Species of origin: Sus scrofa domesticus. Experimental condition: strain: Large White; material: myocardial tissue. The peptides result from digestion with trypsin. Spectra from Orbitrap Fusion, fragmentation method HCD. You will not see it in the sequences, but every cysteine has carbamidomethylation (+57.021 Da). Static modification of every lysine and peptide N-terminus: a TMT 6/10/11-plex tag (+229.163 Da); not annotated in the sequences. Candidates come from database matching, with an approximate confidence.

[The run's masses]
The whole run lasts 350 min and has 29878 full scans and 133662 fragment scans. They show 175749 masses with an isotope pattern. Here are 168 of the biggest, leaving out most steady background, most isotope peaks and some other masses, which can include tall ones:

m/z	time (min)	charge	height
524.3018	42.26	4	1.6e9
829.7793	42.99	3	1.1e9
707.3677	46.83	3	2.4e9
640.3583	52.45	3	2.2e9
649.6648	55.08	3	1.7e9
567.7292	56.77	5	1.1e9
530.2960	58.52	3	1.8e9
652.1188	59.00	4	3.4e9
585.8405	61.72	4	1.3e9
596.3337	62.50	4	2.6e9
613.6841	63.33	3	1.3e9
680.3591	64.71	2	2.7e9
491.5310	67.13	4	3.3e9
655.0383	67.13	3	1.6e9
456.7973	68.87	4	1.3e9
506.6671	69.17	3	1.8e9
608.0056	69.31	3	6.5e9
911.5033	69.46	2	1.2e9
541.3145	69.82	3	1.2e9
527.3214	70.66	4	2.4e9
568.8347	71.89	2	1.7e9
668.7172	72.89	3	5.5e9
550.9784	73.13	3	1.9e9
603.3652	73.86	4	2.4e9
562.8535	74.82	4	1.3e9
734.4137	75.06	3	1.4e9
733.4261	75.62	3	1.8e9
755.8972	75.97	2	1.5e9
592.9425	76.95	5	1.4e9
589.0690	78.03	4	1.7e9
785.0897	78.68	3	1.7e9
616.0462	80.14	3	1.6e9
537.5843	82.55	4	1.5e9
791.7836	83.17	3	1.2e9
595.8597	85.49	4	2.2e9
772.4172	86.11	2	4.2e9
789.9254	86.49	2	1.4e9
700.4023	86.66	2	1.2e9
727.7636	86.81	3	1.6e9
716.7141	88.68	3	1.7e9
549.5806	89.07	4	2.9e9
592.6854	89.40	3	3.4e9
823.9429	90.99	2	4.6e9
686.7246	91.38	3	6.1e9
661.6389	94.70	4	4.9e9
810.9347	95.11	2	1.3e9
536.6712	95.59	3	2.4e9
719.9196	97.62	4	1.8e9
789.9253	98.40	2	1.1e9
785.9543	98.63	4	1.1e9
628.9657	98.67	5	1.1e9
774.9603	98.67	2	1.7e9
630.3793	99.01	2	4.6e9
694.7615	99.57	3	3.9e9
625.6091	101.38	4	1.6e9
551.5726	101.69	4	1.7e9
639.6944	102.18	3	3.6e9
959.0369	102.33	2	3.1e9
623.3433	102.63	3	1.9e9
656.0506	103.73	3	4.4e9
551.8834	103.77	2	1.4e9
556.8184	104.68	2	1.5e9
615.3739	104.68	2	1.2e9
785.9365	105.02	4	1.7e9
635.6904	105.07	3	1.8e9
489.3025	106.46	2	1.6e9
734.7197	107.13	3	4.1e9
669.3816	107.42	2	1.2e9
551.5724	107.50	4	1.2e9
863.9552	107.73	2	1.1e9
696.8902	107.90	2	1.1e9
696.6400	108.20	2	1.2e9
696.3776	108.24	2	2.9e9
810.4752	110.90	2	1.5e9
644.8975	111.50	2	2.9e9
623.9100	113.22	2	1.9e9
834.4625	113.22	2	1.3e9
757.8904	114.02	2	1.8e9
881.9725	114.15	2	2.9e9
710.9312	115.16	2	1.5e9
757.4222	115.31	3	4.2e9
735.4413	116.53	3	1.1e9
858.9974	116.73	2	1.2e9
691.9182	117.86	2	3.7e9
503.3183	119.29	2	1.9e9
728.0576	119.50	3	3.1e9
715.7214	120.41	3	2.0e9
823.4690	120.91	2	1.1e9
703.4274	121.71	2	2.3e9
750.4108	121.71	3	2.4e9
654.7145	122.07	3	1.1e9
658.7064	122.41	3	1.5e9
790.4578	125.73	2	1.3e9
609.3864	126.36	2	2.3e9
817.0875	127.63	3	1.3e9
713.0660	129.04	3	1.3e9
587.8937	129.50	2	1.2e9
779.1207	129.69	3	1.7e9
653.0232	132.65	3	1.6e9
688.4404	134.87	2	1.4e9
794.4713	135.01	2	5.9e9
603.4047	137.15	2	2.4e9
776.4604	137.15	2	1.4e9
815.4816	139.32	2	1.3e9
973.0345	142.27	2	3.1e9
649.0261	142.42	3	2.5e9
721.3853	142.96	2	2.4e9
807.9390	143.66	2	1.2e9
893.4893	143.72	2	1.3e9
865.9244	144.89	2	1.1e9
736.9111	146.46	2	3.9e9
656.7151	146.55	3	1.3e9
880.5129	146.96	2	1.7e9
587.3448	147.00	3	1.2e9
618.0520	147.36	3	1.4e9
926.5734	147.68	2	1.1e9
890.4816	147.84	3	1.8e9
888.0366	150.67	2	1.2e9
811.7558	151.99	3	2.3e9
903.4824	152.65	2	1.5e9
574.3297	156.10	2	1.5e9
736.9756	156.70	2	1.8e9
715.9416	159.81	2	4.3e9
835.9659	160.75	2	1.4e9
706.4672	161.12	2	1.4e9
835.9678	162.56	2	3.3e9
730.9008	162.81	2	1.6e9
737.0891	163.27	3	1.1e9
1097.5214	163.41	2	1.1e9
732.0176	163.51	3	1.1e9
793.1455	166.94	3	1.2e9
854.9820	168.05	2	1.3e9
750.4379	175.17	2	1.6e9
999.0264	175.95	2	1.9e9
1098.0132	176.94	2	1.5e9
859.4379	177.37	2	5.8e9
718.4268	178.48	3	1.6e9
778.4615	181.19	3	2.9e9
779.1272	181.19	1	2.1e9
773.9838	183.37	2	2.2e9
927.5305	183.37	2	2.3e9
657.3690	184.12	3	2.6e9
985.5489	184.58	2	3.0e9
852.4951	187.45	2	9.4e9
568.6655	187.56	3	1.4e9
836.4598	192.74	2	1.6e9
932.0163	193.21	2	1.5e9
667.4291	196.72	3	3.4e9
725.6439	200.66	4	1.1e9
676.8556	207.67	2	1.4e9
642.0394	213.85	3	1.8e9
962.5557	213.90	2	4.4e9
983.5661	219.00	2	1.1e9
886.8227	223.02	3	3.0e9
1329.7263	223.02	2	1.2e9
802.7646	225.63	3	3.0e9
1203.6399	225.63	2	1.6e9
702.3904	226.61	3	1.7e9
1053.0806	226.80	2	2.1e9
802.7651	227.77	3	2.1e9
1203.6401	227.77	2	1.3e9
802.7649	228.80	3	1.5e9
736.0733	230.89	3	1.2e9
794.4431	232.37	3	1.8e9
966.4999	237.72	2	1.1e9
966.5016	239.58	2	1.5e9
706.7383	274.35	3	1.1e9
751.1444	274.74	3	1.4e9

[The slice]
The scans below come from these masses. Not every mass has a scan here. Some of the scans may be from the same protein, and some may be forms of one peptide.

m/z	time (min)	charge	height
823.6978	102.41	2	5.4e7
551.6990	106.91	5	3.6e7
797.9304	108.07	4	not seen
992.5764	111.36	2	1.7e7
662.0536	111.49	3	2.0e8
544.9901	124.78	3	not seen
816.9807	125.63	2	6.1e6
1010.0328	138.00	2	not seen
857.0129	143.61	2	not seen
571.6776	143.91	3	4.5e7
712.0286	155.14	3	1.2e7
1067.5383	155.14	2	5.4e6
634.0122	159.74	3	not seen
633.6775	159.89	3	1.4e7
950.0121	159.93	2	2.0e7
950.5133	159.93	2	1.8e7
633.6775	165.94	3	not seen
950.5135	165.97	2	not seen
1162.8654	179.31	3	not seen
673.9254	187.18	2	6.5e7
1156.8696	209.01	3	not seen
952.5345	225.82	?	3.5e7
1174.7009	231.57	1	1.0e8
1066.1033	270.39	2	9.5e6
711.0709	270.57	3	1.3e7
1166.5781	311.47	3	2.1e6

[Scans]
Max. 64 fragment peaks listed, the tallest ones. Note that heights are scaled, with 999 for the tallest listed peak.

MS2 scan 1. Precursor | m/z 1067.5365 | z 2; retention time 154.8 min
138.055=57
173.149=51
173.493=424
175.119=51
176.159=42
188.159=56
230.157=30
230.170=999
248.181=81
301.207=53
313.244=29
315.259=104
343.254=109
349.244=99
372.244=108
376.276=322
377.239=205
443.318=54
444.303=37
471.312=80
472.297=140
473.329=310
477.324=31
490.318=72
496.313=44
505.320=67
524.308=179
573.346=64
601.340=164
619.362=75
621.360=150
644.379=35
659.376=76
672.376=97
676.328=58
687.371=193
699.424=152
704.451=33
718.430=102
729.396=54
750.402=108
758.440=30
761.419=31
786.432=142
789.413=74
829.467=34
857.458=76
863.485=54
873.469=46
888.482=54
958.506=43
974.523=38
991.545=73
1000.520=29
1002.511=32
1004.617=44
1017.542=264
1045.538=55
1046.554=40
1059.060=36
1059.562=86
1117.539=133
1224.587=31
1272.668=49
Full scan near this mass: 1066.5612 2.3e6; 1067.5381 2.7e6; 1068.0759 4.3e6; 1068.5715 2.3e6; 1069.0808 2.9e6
Ions assigned: {"y1": 376.28, "y2": 505.32, "y3": 619.36, "y4": 718.43, "y7": 1017.54, "b1": 377.24, "b2": 524.31, "b3": 687.37, "b4": 786.43, "b5": 873.47, "b6": 1002.51, "b7": 1117.54, "y7-NH3": 1000.52, "a1": 349.24, "a2": 496.31, "a3": 659.38, "a4": 758.44, "a6": 974.52, "tag ion": 230.17}
Peptide matches:
#1 FFYVSEDPSDVNEK: 99%
Protein: Glycogen debranching enzyme (A0A8D2C351)
Probably mixed in: LEEAGGATSVQIEMNK/2 at m/z 1068.07, with b2 472.30, y2 490.32, b3 601.34, y3 621.36, b4 672.38, b5 729.40, y4 750.40, b7 857.46, y5 863.49, b8 958.51, y6 991.55, b9 1045.54, b11 1272.67

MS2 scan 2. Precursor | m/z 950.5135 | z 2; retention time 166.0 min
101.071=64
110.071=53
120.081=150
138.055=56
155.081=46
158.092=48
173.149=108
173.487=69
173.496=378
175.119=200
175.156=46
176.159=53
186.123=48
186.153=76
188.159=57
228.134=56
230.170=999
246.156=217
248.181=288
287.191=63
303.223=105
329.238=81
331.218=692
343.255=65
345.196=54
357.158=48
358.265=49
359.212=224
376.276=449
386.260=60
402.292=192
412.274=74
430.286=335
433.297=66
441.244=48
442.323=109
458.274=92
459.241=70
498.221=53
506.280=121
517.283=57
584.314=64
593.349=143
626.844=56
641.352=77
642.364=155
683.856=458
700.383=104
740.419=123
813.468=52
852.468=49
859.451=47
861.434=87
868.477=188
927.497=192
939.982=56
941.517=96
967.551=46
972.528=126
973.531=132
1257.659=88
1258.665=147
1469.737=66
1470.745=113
Ions assigned: {"y1": 175.12, "y4": 458.27, "y7": 859.45, "y8": 972.53, "y11": 1257.66, "y13": 1469.74, "b1": 331.22, "b2": 430.29, "b4": 642.36, "b7": 927.50, "y1-NH3": 158.09, "y4-NH3": 441.24, "b2-H2O": 412.27, "a1": 303.22, "a2": 402.29, "CPV internal": 357.16, "PN[Deamidated]GLD internal": 498.22, "immonium Q": 101.07, "tag ion": 230.17, "y8 isotope": 973.53, "y11 isotope": 1258.67, "y13 isotope": 1470.75}
Peptide matches:
#1 TVPN[Deamidated]GLDILQCPVSR selected as M+1: 90%
Protein: Glycogen debranching enzyme (A0A8D2C351)

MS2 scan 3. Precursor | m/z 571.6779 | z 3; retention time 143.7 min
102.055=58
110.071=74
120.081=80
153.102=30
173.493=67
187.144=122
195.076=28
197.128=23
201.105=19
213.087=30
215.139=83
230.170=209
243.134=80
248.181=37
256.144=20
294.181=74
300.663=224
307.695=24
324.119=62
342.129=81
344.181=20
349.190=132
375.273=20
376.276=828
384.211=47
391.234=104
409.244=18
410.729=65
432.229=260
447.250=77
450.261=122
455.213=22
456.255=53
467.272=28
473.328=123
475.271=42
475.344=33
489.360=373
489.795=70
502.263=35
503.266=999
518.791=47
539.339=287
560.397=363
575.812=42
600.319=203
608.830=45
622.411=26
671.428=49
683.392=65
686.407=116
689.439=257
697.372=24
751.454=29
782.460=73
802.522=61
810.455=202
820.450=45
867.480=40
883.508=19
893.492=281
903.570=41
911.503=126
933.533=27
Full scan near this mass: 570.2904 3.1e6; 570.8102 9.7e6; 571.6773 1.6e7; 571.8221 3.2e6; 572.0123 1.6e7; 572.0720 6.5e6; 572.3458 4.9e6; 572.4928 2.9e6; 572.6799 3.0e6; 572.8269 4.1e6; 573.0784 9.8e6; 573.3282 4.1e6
Ions assigned: {"y1": 376.28, "y2": 489.36, "y3": 560.40, "y4": 689.44, "y5": 802.52, "y6": 903.57, "b2": 432.23, "b3": 503.27, "b4": 600.32, "b5": 697.37, "b6": 810.46, "b7": 911.50, "y4-H2O": 671.43, "b7-H2O": 893.49, "a3": 475.27, "a6": 782.46, "a7": 883.51, "LT-CO internal": 187.14, "LT-H2O internal": 197.13, "LT internal": 215.14, "LE internal": 243.13, "TLE internal": 344.18, "PPLT internal": 409.24, "immonium E": 102.06, "tag ion": 230.17}
Peptide matches:
#1 SDAPPLTLEAIK: 99%
Protein: Acyl carrier protein (A0A8D1WW27)

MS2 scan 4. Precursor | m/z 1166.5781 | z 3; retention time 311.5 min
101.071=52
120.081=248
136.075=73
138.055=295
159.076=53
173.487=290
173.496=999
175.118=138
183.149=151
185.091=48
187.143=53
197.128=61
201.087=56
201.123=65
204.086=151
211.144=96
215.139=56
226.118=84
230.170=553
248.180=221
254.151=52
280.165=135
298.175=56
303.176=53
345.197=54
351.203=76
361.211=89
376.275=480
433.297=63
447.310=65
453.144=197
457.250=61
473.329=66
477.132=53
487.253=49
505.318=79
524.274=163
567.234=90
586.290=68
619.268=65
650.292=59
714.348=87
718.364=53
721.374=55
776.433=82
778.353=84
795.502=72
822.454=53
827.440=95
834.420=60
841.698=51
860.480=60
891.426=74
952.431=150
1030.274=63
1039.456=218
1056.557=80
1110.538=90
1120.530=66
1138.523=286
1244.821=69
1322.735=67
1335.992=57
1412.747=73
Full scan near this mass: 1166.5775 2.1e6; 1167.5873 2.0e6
Ions assigned: {"y1": 175.12, "y2": 303.18, "y5": 650.29, "y6": 778.35, "y7": 891.43, "b1": 361.21, "b2": 524.27, "b6": 952.43, "b7": 1039.46, "b8": 1138.52, "y4-CH4SO": 457.25, "y5-CH4SO": 586.29, "y6-CH4SO": 714.35, "y7-CH4SO": 827.44, "y12-CH4SO": 1412.75, "b8-H2O": 1120.53, "a8": 1110.54, "PLS-H2O internal": 280.17, "PLS internal": 298.18, "PLFE internal": 487.25, "immonium Q": 101.07, "immonium F": 120.08, "immonium Y": 136.08, "tag ion": 230.17}
Peptide matches:
#1 MYPTDDSVPLSAGTLDQPLFEVIQEAM[Oxidation]QR selected as M+1: 90%
Protein: Glycogen debranching enzyme (A0A8D2C351)

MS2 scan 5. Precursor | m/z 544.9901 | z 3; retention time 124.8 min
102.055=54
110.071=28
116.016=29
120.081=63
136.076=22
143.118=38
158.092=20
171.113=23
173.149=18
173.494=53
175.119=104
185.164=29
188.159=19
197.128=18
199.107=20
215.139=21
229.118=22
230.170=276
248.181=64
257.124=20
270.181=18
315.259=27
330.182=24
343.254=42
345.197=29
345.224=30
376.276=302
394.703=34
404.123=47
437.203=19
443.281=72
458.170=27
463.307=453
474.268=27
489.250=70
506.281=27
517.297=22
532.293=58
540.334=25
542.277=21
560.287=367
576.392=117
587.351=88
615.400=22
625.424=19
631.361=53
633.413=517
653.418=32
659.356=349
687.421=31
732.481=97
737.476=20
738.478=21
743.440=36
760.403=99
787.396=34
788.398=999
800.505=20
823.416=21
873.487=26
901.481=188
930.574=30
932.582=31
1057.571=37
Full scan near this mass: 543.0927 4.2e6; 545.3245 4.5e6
Ions assigned: {"y1": 376.28, "y2": 463.31, "y3": 576.39, "y4": 633.41, "y5": 732.48, "b1": 345.20, "b3": 489.25, "b4": 560.29, "b5": 659.36, "b6": 788.40, "b7": 901.48, "b9": 1057.57, "y4-H2O": 615.40, "b4-H2O": 542.28, "a4": 532.29, "a5": 631.36, "a6": 760.40, "a7": 873.49, "AV-CO internal": 143.12, "AV internal": 171.11, "VE internal": 229.12, "IVG internal": 270.18, "immonium E": 102.06, "tag ion": 230.17}
Peptide matches:
#1 DGSAVEIVGLSK: 99%
Protein: Glycogen debranching enzyme (A0A8D2C351)

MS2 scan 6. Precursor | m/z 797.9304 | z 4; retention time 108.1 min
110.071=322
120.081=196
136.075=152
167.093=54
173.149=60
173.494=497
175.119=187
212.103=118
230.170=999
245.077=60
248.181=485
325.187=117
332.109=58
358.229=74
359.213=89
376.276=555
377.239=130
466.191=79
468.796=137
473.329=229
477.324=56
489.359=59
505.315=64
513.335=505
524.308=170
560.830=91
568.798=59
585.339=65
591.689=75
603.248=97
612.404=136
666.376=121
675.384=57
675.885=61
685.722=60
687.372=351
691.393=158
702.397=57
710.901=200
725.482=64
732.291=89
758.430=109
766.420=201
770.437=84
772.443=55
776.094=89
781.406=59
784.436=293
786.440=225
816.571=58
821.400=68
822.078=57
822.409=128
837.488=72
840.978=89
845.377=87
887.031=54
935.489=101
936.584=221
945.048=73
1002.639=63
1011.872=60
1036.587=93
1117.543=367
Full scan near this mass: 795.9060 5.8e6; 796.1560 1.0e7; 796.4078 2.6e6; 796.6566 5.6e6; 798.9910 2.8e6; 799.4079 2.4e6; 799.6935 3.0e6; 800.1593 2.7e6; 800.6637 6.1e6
Compared with scan 1, this peptide measures about 1054.63 Da heavier. Recurring here: scan 1's b1, b2, b3, b4, b7 and y1.
Ions assigned: {"y1": 376.28, "y2": 513.34, "y3": 612.40, "y4": 725.48, "y6": 936.58, "y6^2+": 468.80, "y11^2+": 887.03, "y11^3+": 591.69, "y14^2+": 1036.59, "y14^3+": 691.39, "b1": 377.24, "b2": 524.31, "b3": 687.37, "b4": 786.44, "b7": 1117.54, "b17^3+": 822.08, "PN internal": 212.10, "ED internal": 245.08, "PNL internal": 325.19, "SED internal": 332.11, "immonium H": 110.07, "immonium F": 120.08, "immonium Y": 136.08, "tag ion": 230.17, "b17^3+ isotope": 822.41}
Peptide matches:
#1 FFYVSEDPSDVNEKHPNLVHK: 99%
Protein: Glycogen debranching enzyme (A0A8D2C351)

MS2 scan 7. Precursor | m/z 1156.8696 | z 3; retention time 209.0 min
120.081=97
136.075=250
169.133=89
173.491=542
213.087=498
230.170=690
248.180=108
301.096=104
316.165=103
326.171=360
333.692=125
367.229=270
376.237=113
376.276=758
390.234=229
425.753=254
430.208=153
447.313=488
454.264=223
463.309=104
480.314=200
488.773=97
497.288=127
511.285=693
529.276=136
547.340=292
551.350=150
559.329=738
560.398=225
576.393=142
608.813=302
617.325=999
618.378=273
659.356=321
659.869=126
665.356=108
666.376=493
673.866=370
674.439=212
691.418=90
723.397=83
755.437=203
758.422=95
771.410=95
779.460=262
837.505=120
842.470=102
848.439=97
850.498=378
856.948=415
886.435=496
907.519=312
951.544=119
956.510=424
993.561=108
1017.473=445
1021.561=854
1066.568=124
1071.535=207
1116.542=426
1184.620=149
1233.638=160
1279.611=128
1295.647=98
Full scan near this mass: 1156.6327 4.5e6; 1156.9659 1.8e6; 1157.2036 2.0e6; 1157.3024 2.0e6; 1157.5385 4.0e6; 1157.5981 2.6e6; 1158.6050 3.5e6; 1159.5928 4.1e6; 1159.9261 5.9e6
Ions assigned: {"y1": 376.28, "y2": 447.31, "y3": 560.40, "y4": 674.44, "y5": 837.51, "y6": 951.54, "y7": 1066.57, "y9": 1295.65, "b3": 559.33, "b5": 771.41, "b6": 886.44, "b7": 1017.47, "b8": 1116.54, "b9": 1279.61, "LDP internal": 326.17, "immonium Y": 136.08, "tag ion": 230.17}
Peptide matches:
#1 TLDPDDMVYCGTYDNALDNDNYNLAK: 99%
Protein: Glycogen debranching enzyme (A0A8D2C351)

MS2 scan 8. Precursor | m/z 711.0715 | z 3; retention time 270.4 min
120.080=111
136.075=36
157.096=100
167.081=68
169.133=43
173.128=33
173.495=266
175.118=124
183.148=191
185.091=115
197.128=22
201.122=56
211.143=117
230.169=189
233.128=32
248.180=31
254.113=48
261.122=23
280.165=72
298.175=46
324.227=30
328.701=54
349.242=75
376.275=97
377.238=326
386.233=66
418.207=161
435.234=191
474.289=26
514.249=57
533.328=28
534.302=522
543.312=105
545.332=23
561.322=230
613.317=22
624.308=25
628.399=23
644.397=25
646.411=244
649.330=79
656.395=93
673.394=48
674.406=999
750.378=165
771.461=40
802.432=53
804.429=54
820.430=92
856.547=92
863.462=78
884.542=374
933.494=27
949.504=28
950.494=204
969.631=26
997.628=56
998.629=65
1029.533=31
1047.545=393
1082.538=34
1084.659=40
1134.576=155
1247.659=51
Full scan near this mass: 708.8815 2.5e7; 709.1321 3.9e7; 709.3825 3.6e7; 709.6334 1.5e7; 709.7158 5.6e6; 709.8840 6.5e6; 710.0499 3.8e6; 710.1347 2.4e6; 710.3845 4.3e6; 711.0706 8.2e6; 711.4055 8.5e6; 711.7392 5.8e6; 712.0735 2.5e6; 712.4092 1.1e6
Ions assigned: {"y1": 175.12, "y3": 435.23, "y4": 534.30, "y5": 649.33, "y6": 750.38, "y7": 863.46, "y8": 950.49, "y9": 1047.55, "y10": 1134.58, "y11": 1247.66, "b1": 377.24, "b2": 474.29, "b3": 561.32, "b4": 674.41, "b5": 771.46, "b6": 884.54, "b7": 997.63, "b8": 1084.66, "y3-NH3": 418.21, "y9-H2O": 1029.53, "b3-H2O": 543.31, "b4-H2O": 656.40, "a1": 349.24, "a3": 533.33, "a4": 646.41, "a6": 856.55, "a7": 969.63, "PS-CO internal": 157.10, "PS-H2O internal": 167.08, "VP-CO internal": 169.13, "SL-CO internal": 173.13, "LP-CO internal": 183.15, "PS internal": 185.09, "VP internal": 197.13, "SL internal": 201.12, "LP internal": 211.14, "PY-CO internal": 233.13, "PY internal": 261.12, "PSL-H2O internal": 280.17, "PSL internal": 298.18, "LPL internal": 324.23, "PSLTD internal": 514.25, "PSLTDV internal": 613.32, "immonium F": 120.08, "immonium Y": 136.08, "tag ion": 230.17, "b7 isotope": 998.63}
Peptide matches:
#1 FPSLPLLSPSLTDVPYR: 99%
Protein: Glycogen debranching enzyme (A0A8D2C351)

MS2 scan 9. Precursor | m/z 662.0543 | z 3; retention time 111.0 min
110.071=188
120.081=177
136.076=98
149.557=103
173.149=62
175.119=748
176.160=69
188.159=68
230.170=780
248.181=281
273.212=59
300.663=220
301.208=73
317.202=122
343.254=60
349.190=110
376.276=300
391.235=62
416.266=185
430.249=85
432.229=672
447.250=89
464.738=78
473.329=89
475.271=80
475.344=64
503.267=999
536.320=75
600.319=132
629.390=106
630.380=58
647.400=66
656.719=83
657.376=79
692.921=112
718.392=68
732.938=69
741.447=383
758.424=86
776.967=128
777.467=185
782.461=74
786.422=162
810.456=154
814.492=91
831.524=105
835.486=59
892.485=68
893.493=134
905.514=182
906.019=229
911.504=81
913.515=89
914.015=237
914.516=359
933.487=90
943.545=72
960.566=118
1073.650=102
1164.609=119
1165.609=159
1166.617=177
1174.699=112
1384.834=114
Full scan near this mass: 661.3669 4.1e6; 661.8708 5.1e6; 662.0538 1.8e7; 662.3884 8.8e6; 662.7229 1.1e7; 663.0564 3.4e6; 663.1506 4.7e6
Compared with scan 3, this peptide measures about 271.13 Da heavier. Recurring here: that scan's b2, b3, b4, b6 and b7. Shifted by that mass: scan 3's y1 to 647.40 (y3 here), y3 to 831.52 (y5 here), y4 to 960.57 (y6 here), y5 to 1073.65 (y7 here), y6 to 1174.70 (y8 here).
Ions assigned: {"y1": 175.12, "y3": 647.40, "y5": 831.52, "y5^2+": 416.27, "y6": 960.57, "y7": 1073.65, "y8": 1174.70, "y10": 1384.83, "y10^2+": 692.92, "y11^2+": 741.45, "y12^2+": 776.97, "b1": 317.20, "b2": 432.23, "b3": 503.27, "b4": 600.32, "b6": 810.46, "b7": 911.50, "b13^2+": 905.51, "y3-H2O": 629.39, "y3-NH3": 630.38, "y5-NH3": 814.49, "y6-NH3": 943.55, "y11-NH3^2+": 732.94, "b7-H2O": 893.49, "a3": 475.27, "a6": 782.46, "tag ion": 230.17, "y12^2+ isotope": 777.47, "b13^2+ isotope": 906.02}
Peptide matches:
#1 SDAPPLTLEAIKDR: 99%
Protein: Acyl carrier protein (A0A8D1WW27)

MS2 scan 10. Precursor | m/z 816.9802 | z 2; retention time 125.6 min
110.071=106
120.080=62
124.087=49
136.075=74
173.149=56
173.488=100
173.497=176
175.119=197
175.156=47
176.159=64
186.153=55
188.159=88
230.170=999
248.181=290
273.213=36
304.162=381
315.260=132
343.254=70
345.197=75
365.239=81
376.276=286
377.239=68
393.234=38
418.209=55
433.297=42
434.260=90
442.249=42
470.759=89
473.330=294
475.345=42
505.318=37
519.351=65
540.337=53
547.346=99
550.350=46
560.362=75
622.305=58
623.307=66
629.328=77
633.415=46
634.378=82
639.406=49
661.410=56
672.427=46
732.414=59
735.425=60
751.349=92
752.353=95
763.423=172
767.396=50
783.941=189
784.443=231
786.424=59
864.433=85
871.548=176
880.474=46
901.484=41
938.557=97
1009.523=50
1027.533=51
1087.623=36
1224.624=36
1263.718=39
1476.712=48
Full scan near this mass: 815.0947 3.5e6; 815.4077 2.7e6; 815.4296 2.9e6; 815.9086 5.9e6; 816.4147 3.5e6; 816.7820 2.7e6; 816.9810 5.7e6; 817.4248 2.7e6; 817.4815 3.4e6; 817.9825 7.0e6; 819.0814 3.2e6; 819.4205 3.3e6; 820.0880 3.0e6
Same neutral mass as scan 5, at another charge. Recurring here: that scan's b1, b7, y1 and y4.
Ions assigned: {"y1": 376.28, "y4": 633.42, "b1": 345.20, "b7": 901.48, "tag ion": 230.17}
Peptide matches:
#1 DGSAVEIVGLSK: 90%
Protein: Glycogen debranching enzyme (A0A8D2C351)
Probably mixed in: FGISEPLTSPK/2 at m/z 817.48, with b2 434.26, y2 473.33, b3 547.35, y3 560.36, b4 634.38, y4 661.41, b5 763.42, y6 871.55, y8 1087.62

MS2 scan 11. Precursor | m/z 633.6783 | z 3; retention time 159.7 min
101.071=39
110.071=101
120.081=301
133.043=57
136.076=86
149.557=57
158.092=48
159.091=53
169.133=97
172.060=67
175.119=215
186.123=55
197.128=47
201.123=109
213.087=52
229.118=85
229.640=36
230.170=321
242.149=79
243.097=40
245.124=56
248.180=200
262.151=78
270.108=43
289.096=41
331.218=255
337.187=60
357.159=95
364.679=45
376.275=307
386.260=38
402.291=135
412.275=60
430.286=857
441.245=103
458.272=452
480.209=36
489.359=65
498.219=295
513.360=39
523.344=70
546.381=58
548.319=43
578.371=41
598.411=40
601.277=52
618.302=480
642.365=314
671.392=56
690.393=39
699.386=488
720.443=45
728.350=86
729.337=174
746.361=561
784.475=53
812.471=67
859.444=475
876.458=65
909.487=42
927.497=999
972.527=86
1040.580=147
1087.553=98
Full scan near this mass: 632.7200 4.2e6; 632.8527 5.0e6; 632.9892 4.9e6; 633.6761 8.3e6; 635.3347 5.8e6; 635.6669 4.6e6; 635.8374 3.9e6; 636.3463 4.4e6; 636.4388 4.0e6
Ions assigned: {"y1": 175.12, "y2": 262.15, "y4": 458.27, "y4^2+": 229.64, "y5": 618.30, "y6": 746.36, "y7": 859.44, "y8": 972.53, "y9": 1087.55, "b1": 331.22, "b2": 430.29, "b4": 642.37, "b5": 699.39, "b6": 812.47, "b7": 927.50, "b8": 1040.58, "y1-NH3": 158.09, "y2-NH3": 245.12, "y4-NH3": 441.25, "y5-NH3": 601.28, "y6-H2O": 728.35, "y6-NH3": 729.34, "y6-H2O^2+": 364.68, "b2-H2O": 412.28, "b7-H2O": 909.49, "a2": 402.29, "a5": 671.39, "a6": 784.48, "VP-CO internal": 169.13, "VP internal": 197.13, "LD-CO internal": 201.12, "PN[Deamidated] internal": 213.09, "LD internal": 229.12, "LQ internal": 242.15, "PN[Deamidated]G internal": 270.11, "QC internal": 289.10, "CPV internal": 357.16, "PN[Deamidated]GLD internal": 498.22, "immonium Q": 101.07, "immonium C(cam)": 133.04, "tag ion": 230.17}
Peptide matches:
#1 TVPN[Deamidated]GLDILQCPVSR: 95%
Protein: Glycogen debranching enzyme (A0A8D2C351)

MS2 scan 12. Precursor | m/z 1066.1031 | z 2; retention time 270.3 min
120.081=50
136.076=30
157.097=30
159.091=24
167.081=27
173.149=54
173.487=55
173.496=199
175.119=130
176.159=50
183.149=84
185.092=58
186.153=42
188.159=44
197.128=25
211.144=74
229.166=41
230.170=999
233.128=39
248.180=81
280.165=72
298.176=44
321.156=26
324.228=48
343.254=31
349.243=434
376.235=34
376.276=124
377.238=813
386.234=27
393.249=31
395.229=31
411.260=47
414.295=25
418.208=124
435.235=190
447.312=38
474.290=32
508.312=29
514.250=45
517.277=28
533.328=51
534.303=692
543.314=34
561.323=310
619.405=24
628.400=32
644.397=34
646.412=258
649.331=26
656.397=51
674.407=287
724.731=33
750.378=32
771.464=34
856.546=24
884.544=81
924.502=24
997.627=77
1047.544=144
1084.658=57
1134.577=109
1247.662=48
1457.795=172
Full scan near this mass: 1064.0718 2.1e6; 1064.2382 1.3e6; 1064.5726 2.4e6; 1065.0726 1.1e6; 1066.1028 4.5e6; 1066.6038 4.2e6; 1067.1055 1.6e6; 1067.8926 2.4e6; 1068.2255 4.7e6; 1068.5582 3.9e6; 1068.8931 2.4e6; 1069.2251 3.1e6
Same neutral mass as scan 8, at another charge and at about the same time. Recurring here: that scan's y1, y3, y4, y5, y6, y9, y10 and y11.
Ions assigned: {"y1": 175.12, "y3": 435.24, "y4": 534.30, "y5": 649.33, "y6": 750.38, "y9": 1047.54, "y10": 1134.58, "y11": 1247.66, "y13": 1457.80, "b1": 377.24, "b2": 474.29, "b3": 561.32, "b4": 674.41, "b5": 771.46, "b6": 884.54, "b7": 997.63, "b8": 1084.66, "y2-NH3": 321.16, "y3-NH3": 418.21, "y4-NH3": 517.28, "b3-H2O": 543.31, "b4-H2O": 656.40, "a1": 349.24, "a3": 533.33, "a4": 646.41, "a6": 856.55, "PS-CO internal": 157.10, "PS-H2O internal": 167.08, "LP-CO internal": 183.15, "PS internal": 185.09, "VP internal": 197.13, "LP internal": 211.14, "PSL-H2O internal": 280.17, "PSL internal": 298.18, "LPL internal": 324.23, "PSLP internal": 395.23, "SLPL internal": 411.26, "PSLPL internal": 508.31, "PSLTD internal": 514.25, "immonium F": 120.08, "immonium Y": 136.08, "tag ion": 230.17}
Peptide matches:
#1 FPSLPLLSPSLTDVPYR: 99%
Protein: Glycogen debranching enzyme (A0A8D2C351)

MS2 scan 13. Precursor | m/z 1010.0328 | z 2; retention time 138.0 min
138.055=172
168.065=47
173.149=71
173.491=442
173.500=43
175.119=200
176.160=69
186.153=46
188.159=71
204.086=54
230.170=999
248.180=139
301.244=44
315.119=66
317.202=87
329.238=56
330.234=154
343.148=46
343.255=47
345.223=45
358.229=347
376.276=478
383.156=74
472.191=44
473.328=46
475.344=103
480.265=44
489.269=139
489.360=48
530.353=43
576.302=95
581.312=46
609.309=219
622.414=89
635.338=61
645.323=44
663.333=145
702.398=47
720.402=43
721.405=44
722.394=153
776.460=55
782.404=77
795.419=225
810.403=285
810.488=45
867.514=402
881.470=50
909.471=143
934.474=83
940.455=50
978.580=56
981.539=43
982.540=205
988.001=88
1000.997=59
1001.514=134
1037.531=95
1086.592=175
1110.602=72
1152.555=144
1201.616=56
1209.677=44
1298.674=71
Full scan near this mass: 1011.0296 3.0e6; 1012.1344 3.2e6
Ions assigned: {"y1": 376.28, "y2": 475.34, "y3": 622.41, "y5": 810.49, "y6": 867.51, "y7": 982.54, "y8": 1110.60, "y9": 1209.68, "y11^2+": 722.39, "b1": 358.23, "b2": 489.27, "b3": 576.30, "b4": 663.33, "b5": 810.40, "b6": 909.47, "b7": 1037.53, "b8": 1152.56, "b4-H2O": 645.32, "a1": 330.23, "a4": 635.34, "a5": 782.40, "a6": 881.47, "prec-NH3^2+": 1001.51, "tag ion": 230.17}
Peptide matches:
#1 QMSSFVQN[Deamidated]GSTFVK: 99%
Protein: Glycogen debranching enzyme (A0A8D2C351)

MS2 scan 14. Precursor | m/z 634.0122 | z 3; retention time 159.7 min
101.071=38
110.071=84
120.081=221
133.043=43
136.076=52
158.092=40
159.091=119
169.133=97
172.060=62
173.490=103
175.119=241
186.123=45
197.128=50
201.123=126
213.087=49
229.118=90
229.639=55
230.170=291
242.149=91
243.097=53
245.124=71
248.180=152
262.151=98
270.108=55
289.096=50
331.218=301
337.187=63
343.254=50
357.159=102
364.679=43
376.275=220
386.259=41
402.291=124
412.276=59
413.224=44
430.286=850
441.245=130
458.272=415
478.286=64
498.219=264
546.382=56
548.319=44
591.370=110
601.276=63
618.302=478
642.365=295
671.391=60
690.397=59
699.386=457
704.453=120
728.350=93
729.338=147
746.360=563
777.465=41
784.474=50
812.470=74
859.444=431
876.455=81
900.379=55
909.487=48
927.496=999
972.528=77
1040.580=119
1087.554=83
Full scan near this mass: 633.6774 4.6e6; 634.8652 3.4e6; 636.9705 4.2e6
Ions assigned: {"y1": 175.12, "y2": 262.15, "y4": 458.27, "y4^2+": 229.64, "y5": 618.30, "y6": 746.36, "y7": 859.44, "y8": 972.53, "y9": 1087.55, "b1": 331.22, "b2": 430.29, "b4": 642.37, "b5": 699.39, "b6": 812.47, "b7": 927.50, "b8": 1040.58, "y1-NH3": 158.09, "y2-NH3": 245.12, "y4-NH3": 441.25, "y5-NH3": 601.28, "y6-H2O": 728.35, "y6-NH3": 729.34, "y6-H2O^2+": 364.68, "b2-H2O": 412.28, "b7-H2O": 909.49, "a2": 402.29, "a5": 671.39, "a6": 784.47, "VP-CO internal": 169.13, "VP internal": 197.13, "LD-CO internal": 201.12, "PN[Deamidated] internal": 213.09, "LD internal": 229.12, "LQ internal": 242.15, "PN[Deamidated]G internal": 270.11, "QC internal": 289.10, "CPV internal": 357.16, "PN[Deamidated]GLD internal": 498.22, "immonium Q": 101.07, "immonium C(cam)": 133.04, "tag ion": 230.17}
Peptide matches:
#1 TVPN[Deamidated]GLDILQCPVSR selected as M+1: 90%
Protein: Glycogen debranching enzyme (A0A8D2C351)

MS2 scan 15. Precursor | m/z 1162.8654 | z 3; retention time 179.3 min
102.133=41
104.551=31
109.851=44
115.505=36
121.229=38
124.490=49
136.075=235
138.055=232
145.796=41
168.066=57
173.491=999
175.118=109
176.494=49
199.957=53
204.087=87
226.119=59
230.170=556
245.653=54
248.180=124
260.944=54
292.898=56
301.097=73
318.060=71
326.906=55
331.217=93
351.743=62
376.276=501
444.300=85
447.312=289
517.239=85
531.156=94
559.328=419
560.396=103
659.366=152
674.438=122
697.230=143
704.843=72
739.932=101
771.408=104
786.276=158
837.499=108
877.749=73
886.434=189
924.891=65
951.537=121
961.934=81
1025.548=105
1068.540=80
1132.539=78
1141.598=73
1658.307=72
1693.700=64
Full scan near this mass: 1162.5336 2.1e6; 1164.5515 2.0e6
Ions assigned: {"y1": 376.28, "y2": 447.31, "y3": 560.40, "y4": 674.44, "y5": 837.50, "y6": 951.54, "b1": 331.22, "b2": 444.30, "b3": 559.33, "b5": 771.41, "b6": 886.43, "b8": 1132.54, "b8-CH4SO": 1068.54, "immonium Y": 136.08, "tag ion": 230.17}
Peptide matches:
#1 TLDPDDM[Oxidation]VYCGTYDN[Deamidated]ALDNDNYNLAK selected as M+1: 40%
#2 TLDPDDM[Oxidation]VYCGTYDNALDNDNYNLAK selected as M+2: 30%
#3 TLDPDDM[Oxidation]VYCGTYDNALDN[Deamidated]DNYNLAK selected as M+1: 20%
The extra dalton could be deamidation or an isotope peak.
Protein: Glycogen debranching enzyme (A0A8D2C351)

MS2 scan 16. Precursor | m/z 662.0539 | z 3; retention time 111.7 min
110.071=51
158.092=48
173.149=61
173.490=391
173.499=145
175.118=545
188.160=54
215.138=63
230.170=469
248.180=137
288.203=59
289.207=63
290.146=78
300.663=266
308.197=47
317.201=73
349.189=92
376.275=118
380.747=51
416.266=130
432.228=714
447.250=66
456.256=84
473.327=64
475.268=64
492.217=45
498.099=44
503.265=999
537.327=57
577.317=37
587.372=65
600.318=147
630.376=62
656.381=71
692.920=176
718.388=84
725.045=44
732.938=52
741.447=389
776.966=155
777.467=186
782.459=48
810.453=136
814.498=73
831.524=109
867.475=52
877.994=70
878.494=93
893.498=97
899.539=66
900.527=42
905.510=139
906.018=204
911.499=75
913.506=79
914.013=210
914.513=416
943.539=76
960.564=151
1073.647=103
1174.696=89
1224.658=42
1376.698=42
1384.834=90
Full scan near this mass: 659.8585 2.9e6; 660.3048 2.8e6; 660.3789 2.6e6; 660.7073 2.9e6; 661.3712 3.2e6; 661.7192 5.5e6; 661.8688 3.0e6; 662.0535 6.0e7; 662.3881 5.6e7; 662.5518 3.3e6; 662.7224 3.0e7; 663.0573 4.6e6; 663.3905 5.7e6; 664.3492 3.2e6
Same precursor as scan 9. Recurring here: that scan's y5^2+, y6, y7, y8, y10, y10^2+, y11^2+ and y12^2+.
Ions assigned: {"y1": 175.12, "y2": 290.15, "y4^2+": 380.75, "y5": 831.52, "y5^2+": 416.27, "y6": 960.56, "y7": 1073.65, "y7^2+": 537.33, "y8": 1174.70, "y10": 1384.83, "y10^2+": 692.92, "y11^2+": 741.45, "y12^2+": 776.97, "b1": 317.20, "b2": 432.23, "b3": 503.27, "b4": 600.32, "b6": 810.45, "b7": 911.50, "b10": 1224.66, "y1-NH3": 158.09, "y3-NH3": 630.38, "y5-NH3": 814.50, "y6-NH3": 943.54, "y11-NH3^2+": 732.94, "b7-H2O": 893.50, "a1": 289.21, "a3": 475.27, "a6": 782.46, "prec-NH3^3+": 656.38, "LT internal": 215.14, "PPL internal": 308.20, "tag ion": 230.17, "y12^2+ isotope": 777.47}
Peptide matches:
#1 SDAPPLTLEAIKDR: 99%
Protein: Acyl carrier protein (A0A8D1WW27)

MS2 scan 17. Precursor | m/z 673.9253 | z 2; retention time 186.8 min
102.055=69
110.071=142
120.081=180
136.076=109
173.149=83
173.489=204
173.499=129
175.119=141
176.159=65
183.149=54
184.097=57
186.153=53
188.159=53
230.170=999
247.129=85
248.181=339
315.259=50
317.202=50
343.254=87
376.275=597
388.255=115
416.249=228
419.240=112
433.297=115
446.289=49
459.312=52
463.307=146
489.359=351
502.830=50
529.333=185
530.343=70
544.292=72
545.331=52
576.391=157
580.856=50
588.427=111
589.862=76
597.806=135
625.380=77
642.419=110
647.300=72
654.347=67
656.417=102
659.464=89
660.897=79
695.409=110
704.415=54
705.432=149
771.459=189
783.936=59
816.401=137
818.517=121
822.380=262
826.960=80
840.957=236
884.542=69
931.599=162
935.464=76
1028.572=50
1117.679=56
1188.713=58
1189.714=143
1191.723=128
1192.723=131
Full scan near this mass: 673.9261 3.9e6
Ions assigned: {"y1": 376.28, "y2": 463.31, "y3": 576.39, "y4": 705.43, "y5": 818.52, "y6": 931.60, "b1": 416.25, "b2": 529.33, "b3": 642.42, "b4": 771.46, "b5": 884.54, "a1": 388.26, "immonium E": 102.06, "tag ion": 230.17}
Peptide matches:
#1 WLLELSK: 99%
Protein: Glycogen debranching enzyme (A0A8D2C351)

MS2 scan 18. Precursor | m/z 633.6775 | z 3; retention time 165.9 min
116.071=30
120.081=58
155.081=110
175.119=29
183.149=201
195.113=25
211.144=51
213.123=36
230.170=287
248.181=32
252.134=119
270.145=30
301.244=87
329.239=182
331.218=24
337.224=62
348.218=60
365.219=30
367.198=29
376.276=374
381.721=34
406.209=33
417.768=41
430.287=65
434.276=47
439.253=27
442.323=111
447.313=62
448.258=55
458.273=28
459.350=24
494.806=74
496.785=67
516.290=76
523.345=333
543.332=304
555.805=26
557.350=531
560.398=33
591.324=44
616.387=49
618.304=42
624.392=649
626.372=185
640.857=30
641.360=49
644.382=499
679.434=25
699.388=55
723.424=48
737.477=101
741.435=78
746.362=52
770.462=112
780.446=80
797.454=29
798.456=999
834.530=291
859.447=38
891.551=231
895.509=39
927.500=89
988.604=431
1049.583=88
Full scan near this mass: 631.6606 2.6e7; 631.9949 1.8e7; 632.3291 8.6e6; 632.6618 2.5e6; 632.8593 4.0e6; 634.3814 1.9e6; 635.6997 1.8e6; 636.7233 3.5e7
The same precursor as scan 11, but 6 min later. Shared peaks include that scan's b2, b5, b7, y1, y4, y5, y6 and y7.
Ions assigned: {"y1": 175.12, "y4": 458.27, "y5": 618.30, "y6": 746.36, "y7": 859.45, "b1": 331.22, "b2": 430.29, "b5": 699.39, "b7": 927.50, "tag ion": 230.17}
Peptide matches:
#1 TVPN[Deamidated]GLDILQCPVSR: 85%
#2 anything else: 15%
Protein: Glycogen debranching enzyme (A0A8D2C351)

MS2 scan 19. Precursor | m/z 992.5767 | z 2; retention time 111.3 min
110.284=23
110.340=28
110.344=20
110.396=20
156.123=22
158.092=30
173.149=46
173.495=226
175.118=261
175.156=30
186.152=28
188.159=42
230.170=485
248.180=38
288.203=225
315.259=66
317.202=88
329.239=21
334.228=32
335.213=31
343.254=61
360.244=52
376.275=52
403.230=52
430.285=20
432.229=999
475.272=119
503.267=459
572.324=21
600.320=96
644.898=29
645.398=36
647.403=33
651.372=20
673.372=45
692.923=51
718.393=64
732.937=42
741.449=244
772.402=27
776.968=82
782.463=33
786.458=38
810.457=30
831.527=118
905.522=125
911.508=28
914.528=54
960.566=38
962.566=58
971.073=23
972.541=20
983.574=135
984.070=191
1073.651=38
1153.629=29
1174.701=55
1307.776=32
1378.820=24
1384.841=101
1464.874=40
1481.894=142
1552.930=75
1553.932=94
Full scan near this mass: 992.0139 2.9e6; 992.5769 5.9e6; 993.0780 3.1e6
Same neutral mass as scan 16, in a different charge state and at about the same time. The peaks in common include that scan's y5, y6, y7, y8, y10, y10^2+, y11^2+ and y12^2+.
Ions assigned: {"y1": 175.12, "y3": 647.40, "y5": 831.53, "y6": 960.57, "y7": 1073.65, "y8": 1174.70, "y10": 1384.84, "y10^2+": 692.92, "y11": 1481.89, "y11^2+": 741.45, "y12": 1552.93, "y12^2+": 776.97, "b1": 317.20, "b2": 432.23, "b3": 503.27, "b4": 600.32, "b6": 810.46, "b7": 911.51, "b9": 1153.63, "b13^2+": 905.52, "y1-NH3": 158.09, "y11-NH3": 1464.87, "y11-NH3^2+": 732.94, "a3": 475.27, "a4": 572.32, "a6": 782.46, "prec-H2O^2+": 983.57, "prec-NH3^2+": 984.07, "PPLTLE internal": 651.37, "tag ion": 230.17, "y12 isotope": 1553.93}
Peptide matches:
#1 SDAPPLTLEAIKDR: 99%
Protein: Acyl carrier protein (A0A8D1WW27)

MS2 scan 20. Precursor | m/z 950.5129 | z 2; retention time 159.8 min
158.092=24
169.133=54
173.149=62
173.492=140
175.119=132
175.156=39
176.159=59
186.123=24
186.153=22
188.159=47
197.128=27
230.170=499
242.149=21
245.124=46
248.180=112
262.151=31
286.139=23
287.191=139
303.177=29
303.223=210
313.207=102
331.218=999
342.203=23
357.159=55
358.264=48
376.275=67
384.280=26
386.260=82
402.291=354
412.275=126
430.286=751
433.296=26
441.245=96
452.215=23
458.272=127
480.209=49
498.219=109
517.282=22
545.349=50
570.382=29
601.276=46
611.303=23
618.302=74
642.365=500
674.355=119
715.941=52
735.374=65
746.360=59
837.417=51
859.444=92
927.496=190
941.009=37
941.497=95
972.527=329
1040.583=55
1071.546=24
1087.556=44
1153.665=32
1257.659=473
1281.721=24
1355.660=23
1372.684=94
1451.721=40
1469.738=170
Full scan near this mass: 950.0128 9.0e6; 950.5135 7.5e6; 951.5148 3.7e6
Ions assigned: {"y1": 175.12, "y2": 262.15, "y4": 458.27, "y5": 618.30, "y6": 746.36, "y7": 859.44, "y8": 972.53, "y9": 1087.56, "y11": 1257.66, "y12": 1372.68, "y13": 1469.74, "y13^2+": 735.37, "b1": 331.22, "b2": 430.29, "b4": 642.37, "b7": 927.50, "b8": 1040.58, "b9": 1153.67, "b10": 1281.72, "y1-NH3": 158.09, "y2-NH3": 245.12, "y4-NH3": 441.25, "y5-NH3": 601.28, "y12-NH3": 1355.66, "y13-H2O": 1451.72, "b2-H2O": 412.28, "a1": 303.22, "a2": 402.29, "prec-H2O^2+": 941.01, "prec-NH3^2+": 941.50, "VP-CO internal": 169.13, "VP internal": 197.13, "LQ internal": 242.15, "N[Deamidated]GL internal": 286.14, "LDI internal": 342.20, "CPV internal": 357.16, "PN[Deamidated]GLD internal": 498.22, "PN[Deamidated]GLDI internal": 611.30, "tag ion": 230.17}
Peptide matches:
#1 TVPN[Deamidated]GLDILQCPVSR selected as M+1: 90%
Protein: Glycogen debranching enzyme (A0A8D2C351)

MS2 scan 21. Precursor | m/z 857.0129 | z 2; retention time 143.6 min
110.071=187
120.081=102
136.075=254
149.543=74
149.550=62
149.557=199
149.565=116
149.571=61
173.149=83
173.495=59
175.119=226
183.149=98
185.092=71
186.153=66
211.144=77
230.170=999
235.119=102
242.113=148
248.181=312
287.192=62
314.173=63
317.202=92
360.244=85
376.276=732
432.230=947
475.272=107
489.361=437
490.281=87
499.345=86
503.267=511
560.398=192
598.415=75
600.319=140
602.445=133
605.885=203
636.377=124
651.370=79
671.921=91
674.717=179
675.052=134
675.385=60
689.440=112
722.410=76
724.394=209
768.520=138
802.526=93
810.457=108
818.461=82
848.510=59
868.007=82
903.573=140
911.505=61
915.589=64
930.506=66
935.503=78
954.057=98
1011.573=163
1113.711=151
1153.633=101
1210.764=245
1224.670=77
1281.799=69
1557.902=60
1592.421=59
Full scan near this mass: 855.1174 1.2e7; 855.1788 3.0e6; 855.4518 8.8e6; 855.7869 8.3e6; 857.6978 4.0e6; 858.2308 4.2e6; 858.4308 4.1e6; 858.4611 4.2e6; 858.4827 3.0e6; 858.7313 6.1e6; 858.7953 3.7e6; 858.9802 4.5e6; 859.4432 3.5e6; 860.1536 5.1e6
The same neutral mass as scan 3, at another charge and at about the same time. Shared peaks include scan 3's b6, b7, y1, y2, y3, y4, y5 and y6.
Ions assigned: {"y1": 376.28, "y2": 489.36, "y3": 560.40, "y4": 689.44, "y5": 802.53, "y6": 903.57, "y8": 1113.71, "y9": 1210.76, "y9^2+": 605.89, "y10": 1281.80, "b1": 317.20, "b2": 432.23, "b3": 503.27, "b4": 600.32, "b6": 810.46, "b7": 911.51, "b9": 1153.63, "b10": 1224.67, "a3": 475.27, "PL-CO internal": 183.15, "PL internal": 211.14, "LEA internal": 314.17, "PPLTLE internal": 651.37, "tag ion": 230.17}
Peptide matches:
#1 SDAPPLTLEAIK: 99%
Protein: Acyl carrier protein (A0A8D1WW27)

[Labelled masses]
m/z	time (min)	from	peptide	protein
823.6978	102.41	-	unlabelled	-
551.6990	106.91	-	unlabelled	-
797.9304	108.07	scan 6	FFYVSEDPSDVNEKHPNLVHK	Glycogen debranching enzyme (A0A8D2C351)
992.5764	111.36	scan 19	SDAPPLTLEAIKDR	Acyl carrier protein (A0A8D1WW27)
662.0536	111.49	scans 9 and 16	SDAPPLTLEAIKDR	Acyl carrier protein (A0A8D1WW27)
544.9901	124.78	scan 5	DGSAVEIVGLSK	Glycogen debranching enzyme (A0A8D2C351)
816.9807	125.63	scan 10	DGSAVEIVGLSK	Glycogen debranching enzyme (A0A8D2C351)
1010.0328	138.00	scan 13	QMSSFVQN[Deamidated]GSTFVK	Glycogen debranching enzyme (A0A8D2C351)
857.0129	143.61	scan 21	SDAPPLTLEAIK	Acyl carrier protein (A0A8D1WW27)
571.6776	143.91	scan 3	SDAPPLTLEAIK	Acyl carrier protein (A0A8D1WW27)
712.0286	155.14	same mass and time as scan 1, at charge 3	FFYVSEDPSDVNEK	Glycogen debranching enzyme (A0A8D2C351)
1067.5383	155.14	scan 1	FFYVSEDPSDVNEK	Glycogen debranching enzyme (A0A8D2C351)
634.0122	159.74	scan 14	TVPN[Deamidated]GLDILQCPVSR selected as M+1	Glycogen debranching enzyme (A0A8D2C351)
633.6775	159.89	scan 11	TVPN[Deamidated]GLDILQCPVSR	Glycogen debranching enzyme (A0A8D2C351)
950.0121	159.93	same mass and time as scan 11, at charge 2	TVPN[Deamidated]GLDILQCPVSR	Glycogen debranching enzyme (A0A8D2C351)
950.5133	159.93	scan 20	TVPN[Deamidated]GLDILQCPVSR selected as M+1	Glycogen debranching enzyme (A0A8D2C351)
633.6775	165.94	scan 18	TVPN[Deamidated]GLDILQCPVSR	Glycogen debranching enzyme (A0A8D2C351)
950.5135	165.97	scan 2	TVPN[Deamidated]GLDILQCPVSR selected as M+1	Glycogen debranching enzyme (A0A8D2C351)
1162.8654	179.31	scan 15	TLDPDDM[Oxidation]VYCGTYDN[Deamidated]ALDNDNYNLAK selected as M+1 (uncertain)	Glycogen debranching enzyme (A0A8D2C351)
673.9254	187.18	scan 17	WLLELSK	Glycogen debranching enzyme (A0A8D2C351)
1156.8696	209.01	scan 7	TLDPDDMVYCGTYDNALDNDNYNLAK	Glycogen debranching enzyme (A0A8D2C351)
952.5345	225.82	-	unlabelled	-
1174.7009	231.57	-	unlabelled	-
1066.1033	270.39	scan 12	FPSLPLLSPSLTDVPYR	Glycogen debranching enzyme (A0A8D2C351)
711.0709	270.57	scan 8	FPSLPLLSPSLTDVPYR	Glycogen debranching enzyme (A0A8D2C351)
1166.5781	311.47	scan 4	MYPTDDSVPLSAGTLDQPLFEVIQEAM[Oxidation]QR selected as M+1	Glycogen debranching enzyme (A0A8D2C351)

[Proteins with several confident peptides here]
- Scans 1, 2, 4, 5, 6, 7, 8, 10, 11, 12, 13, 14, 15, 17, 18 and 20: 9 peptides of Glycogen debranching enzyme (A0A8D2C351). These scans cover residues 1034-1047, 1062-1078, 1176-1219, 1289-1300, 1305-1311, 1347-1367 and 1425-1450 of its 1541 residues.
- Scans 3, 9, 16, 19 and 21: 2 peptides of Acyl carrier protein (A0A8D1WW27). These scans cover residues 117-130 of its 204 residues.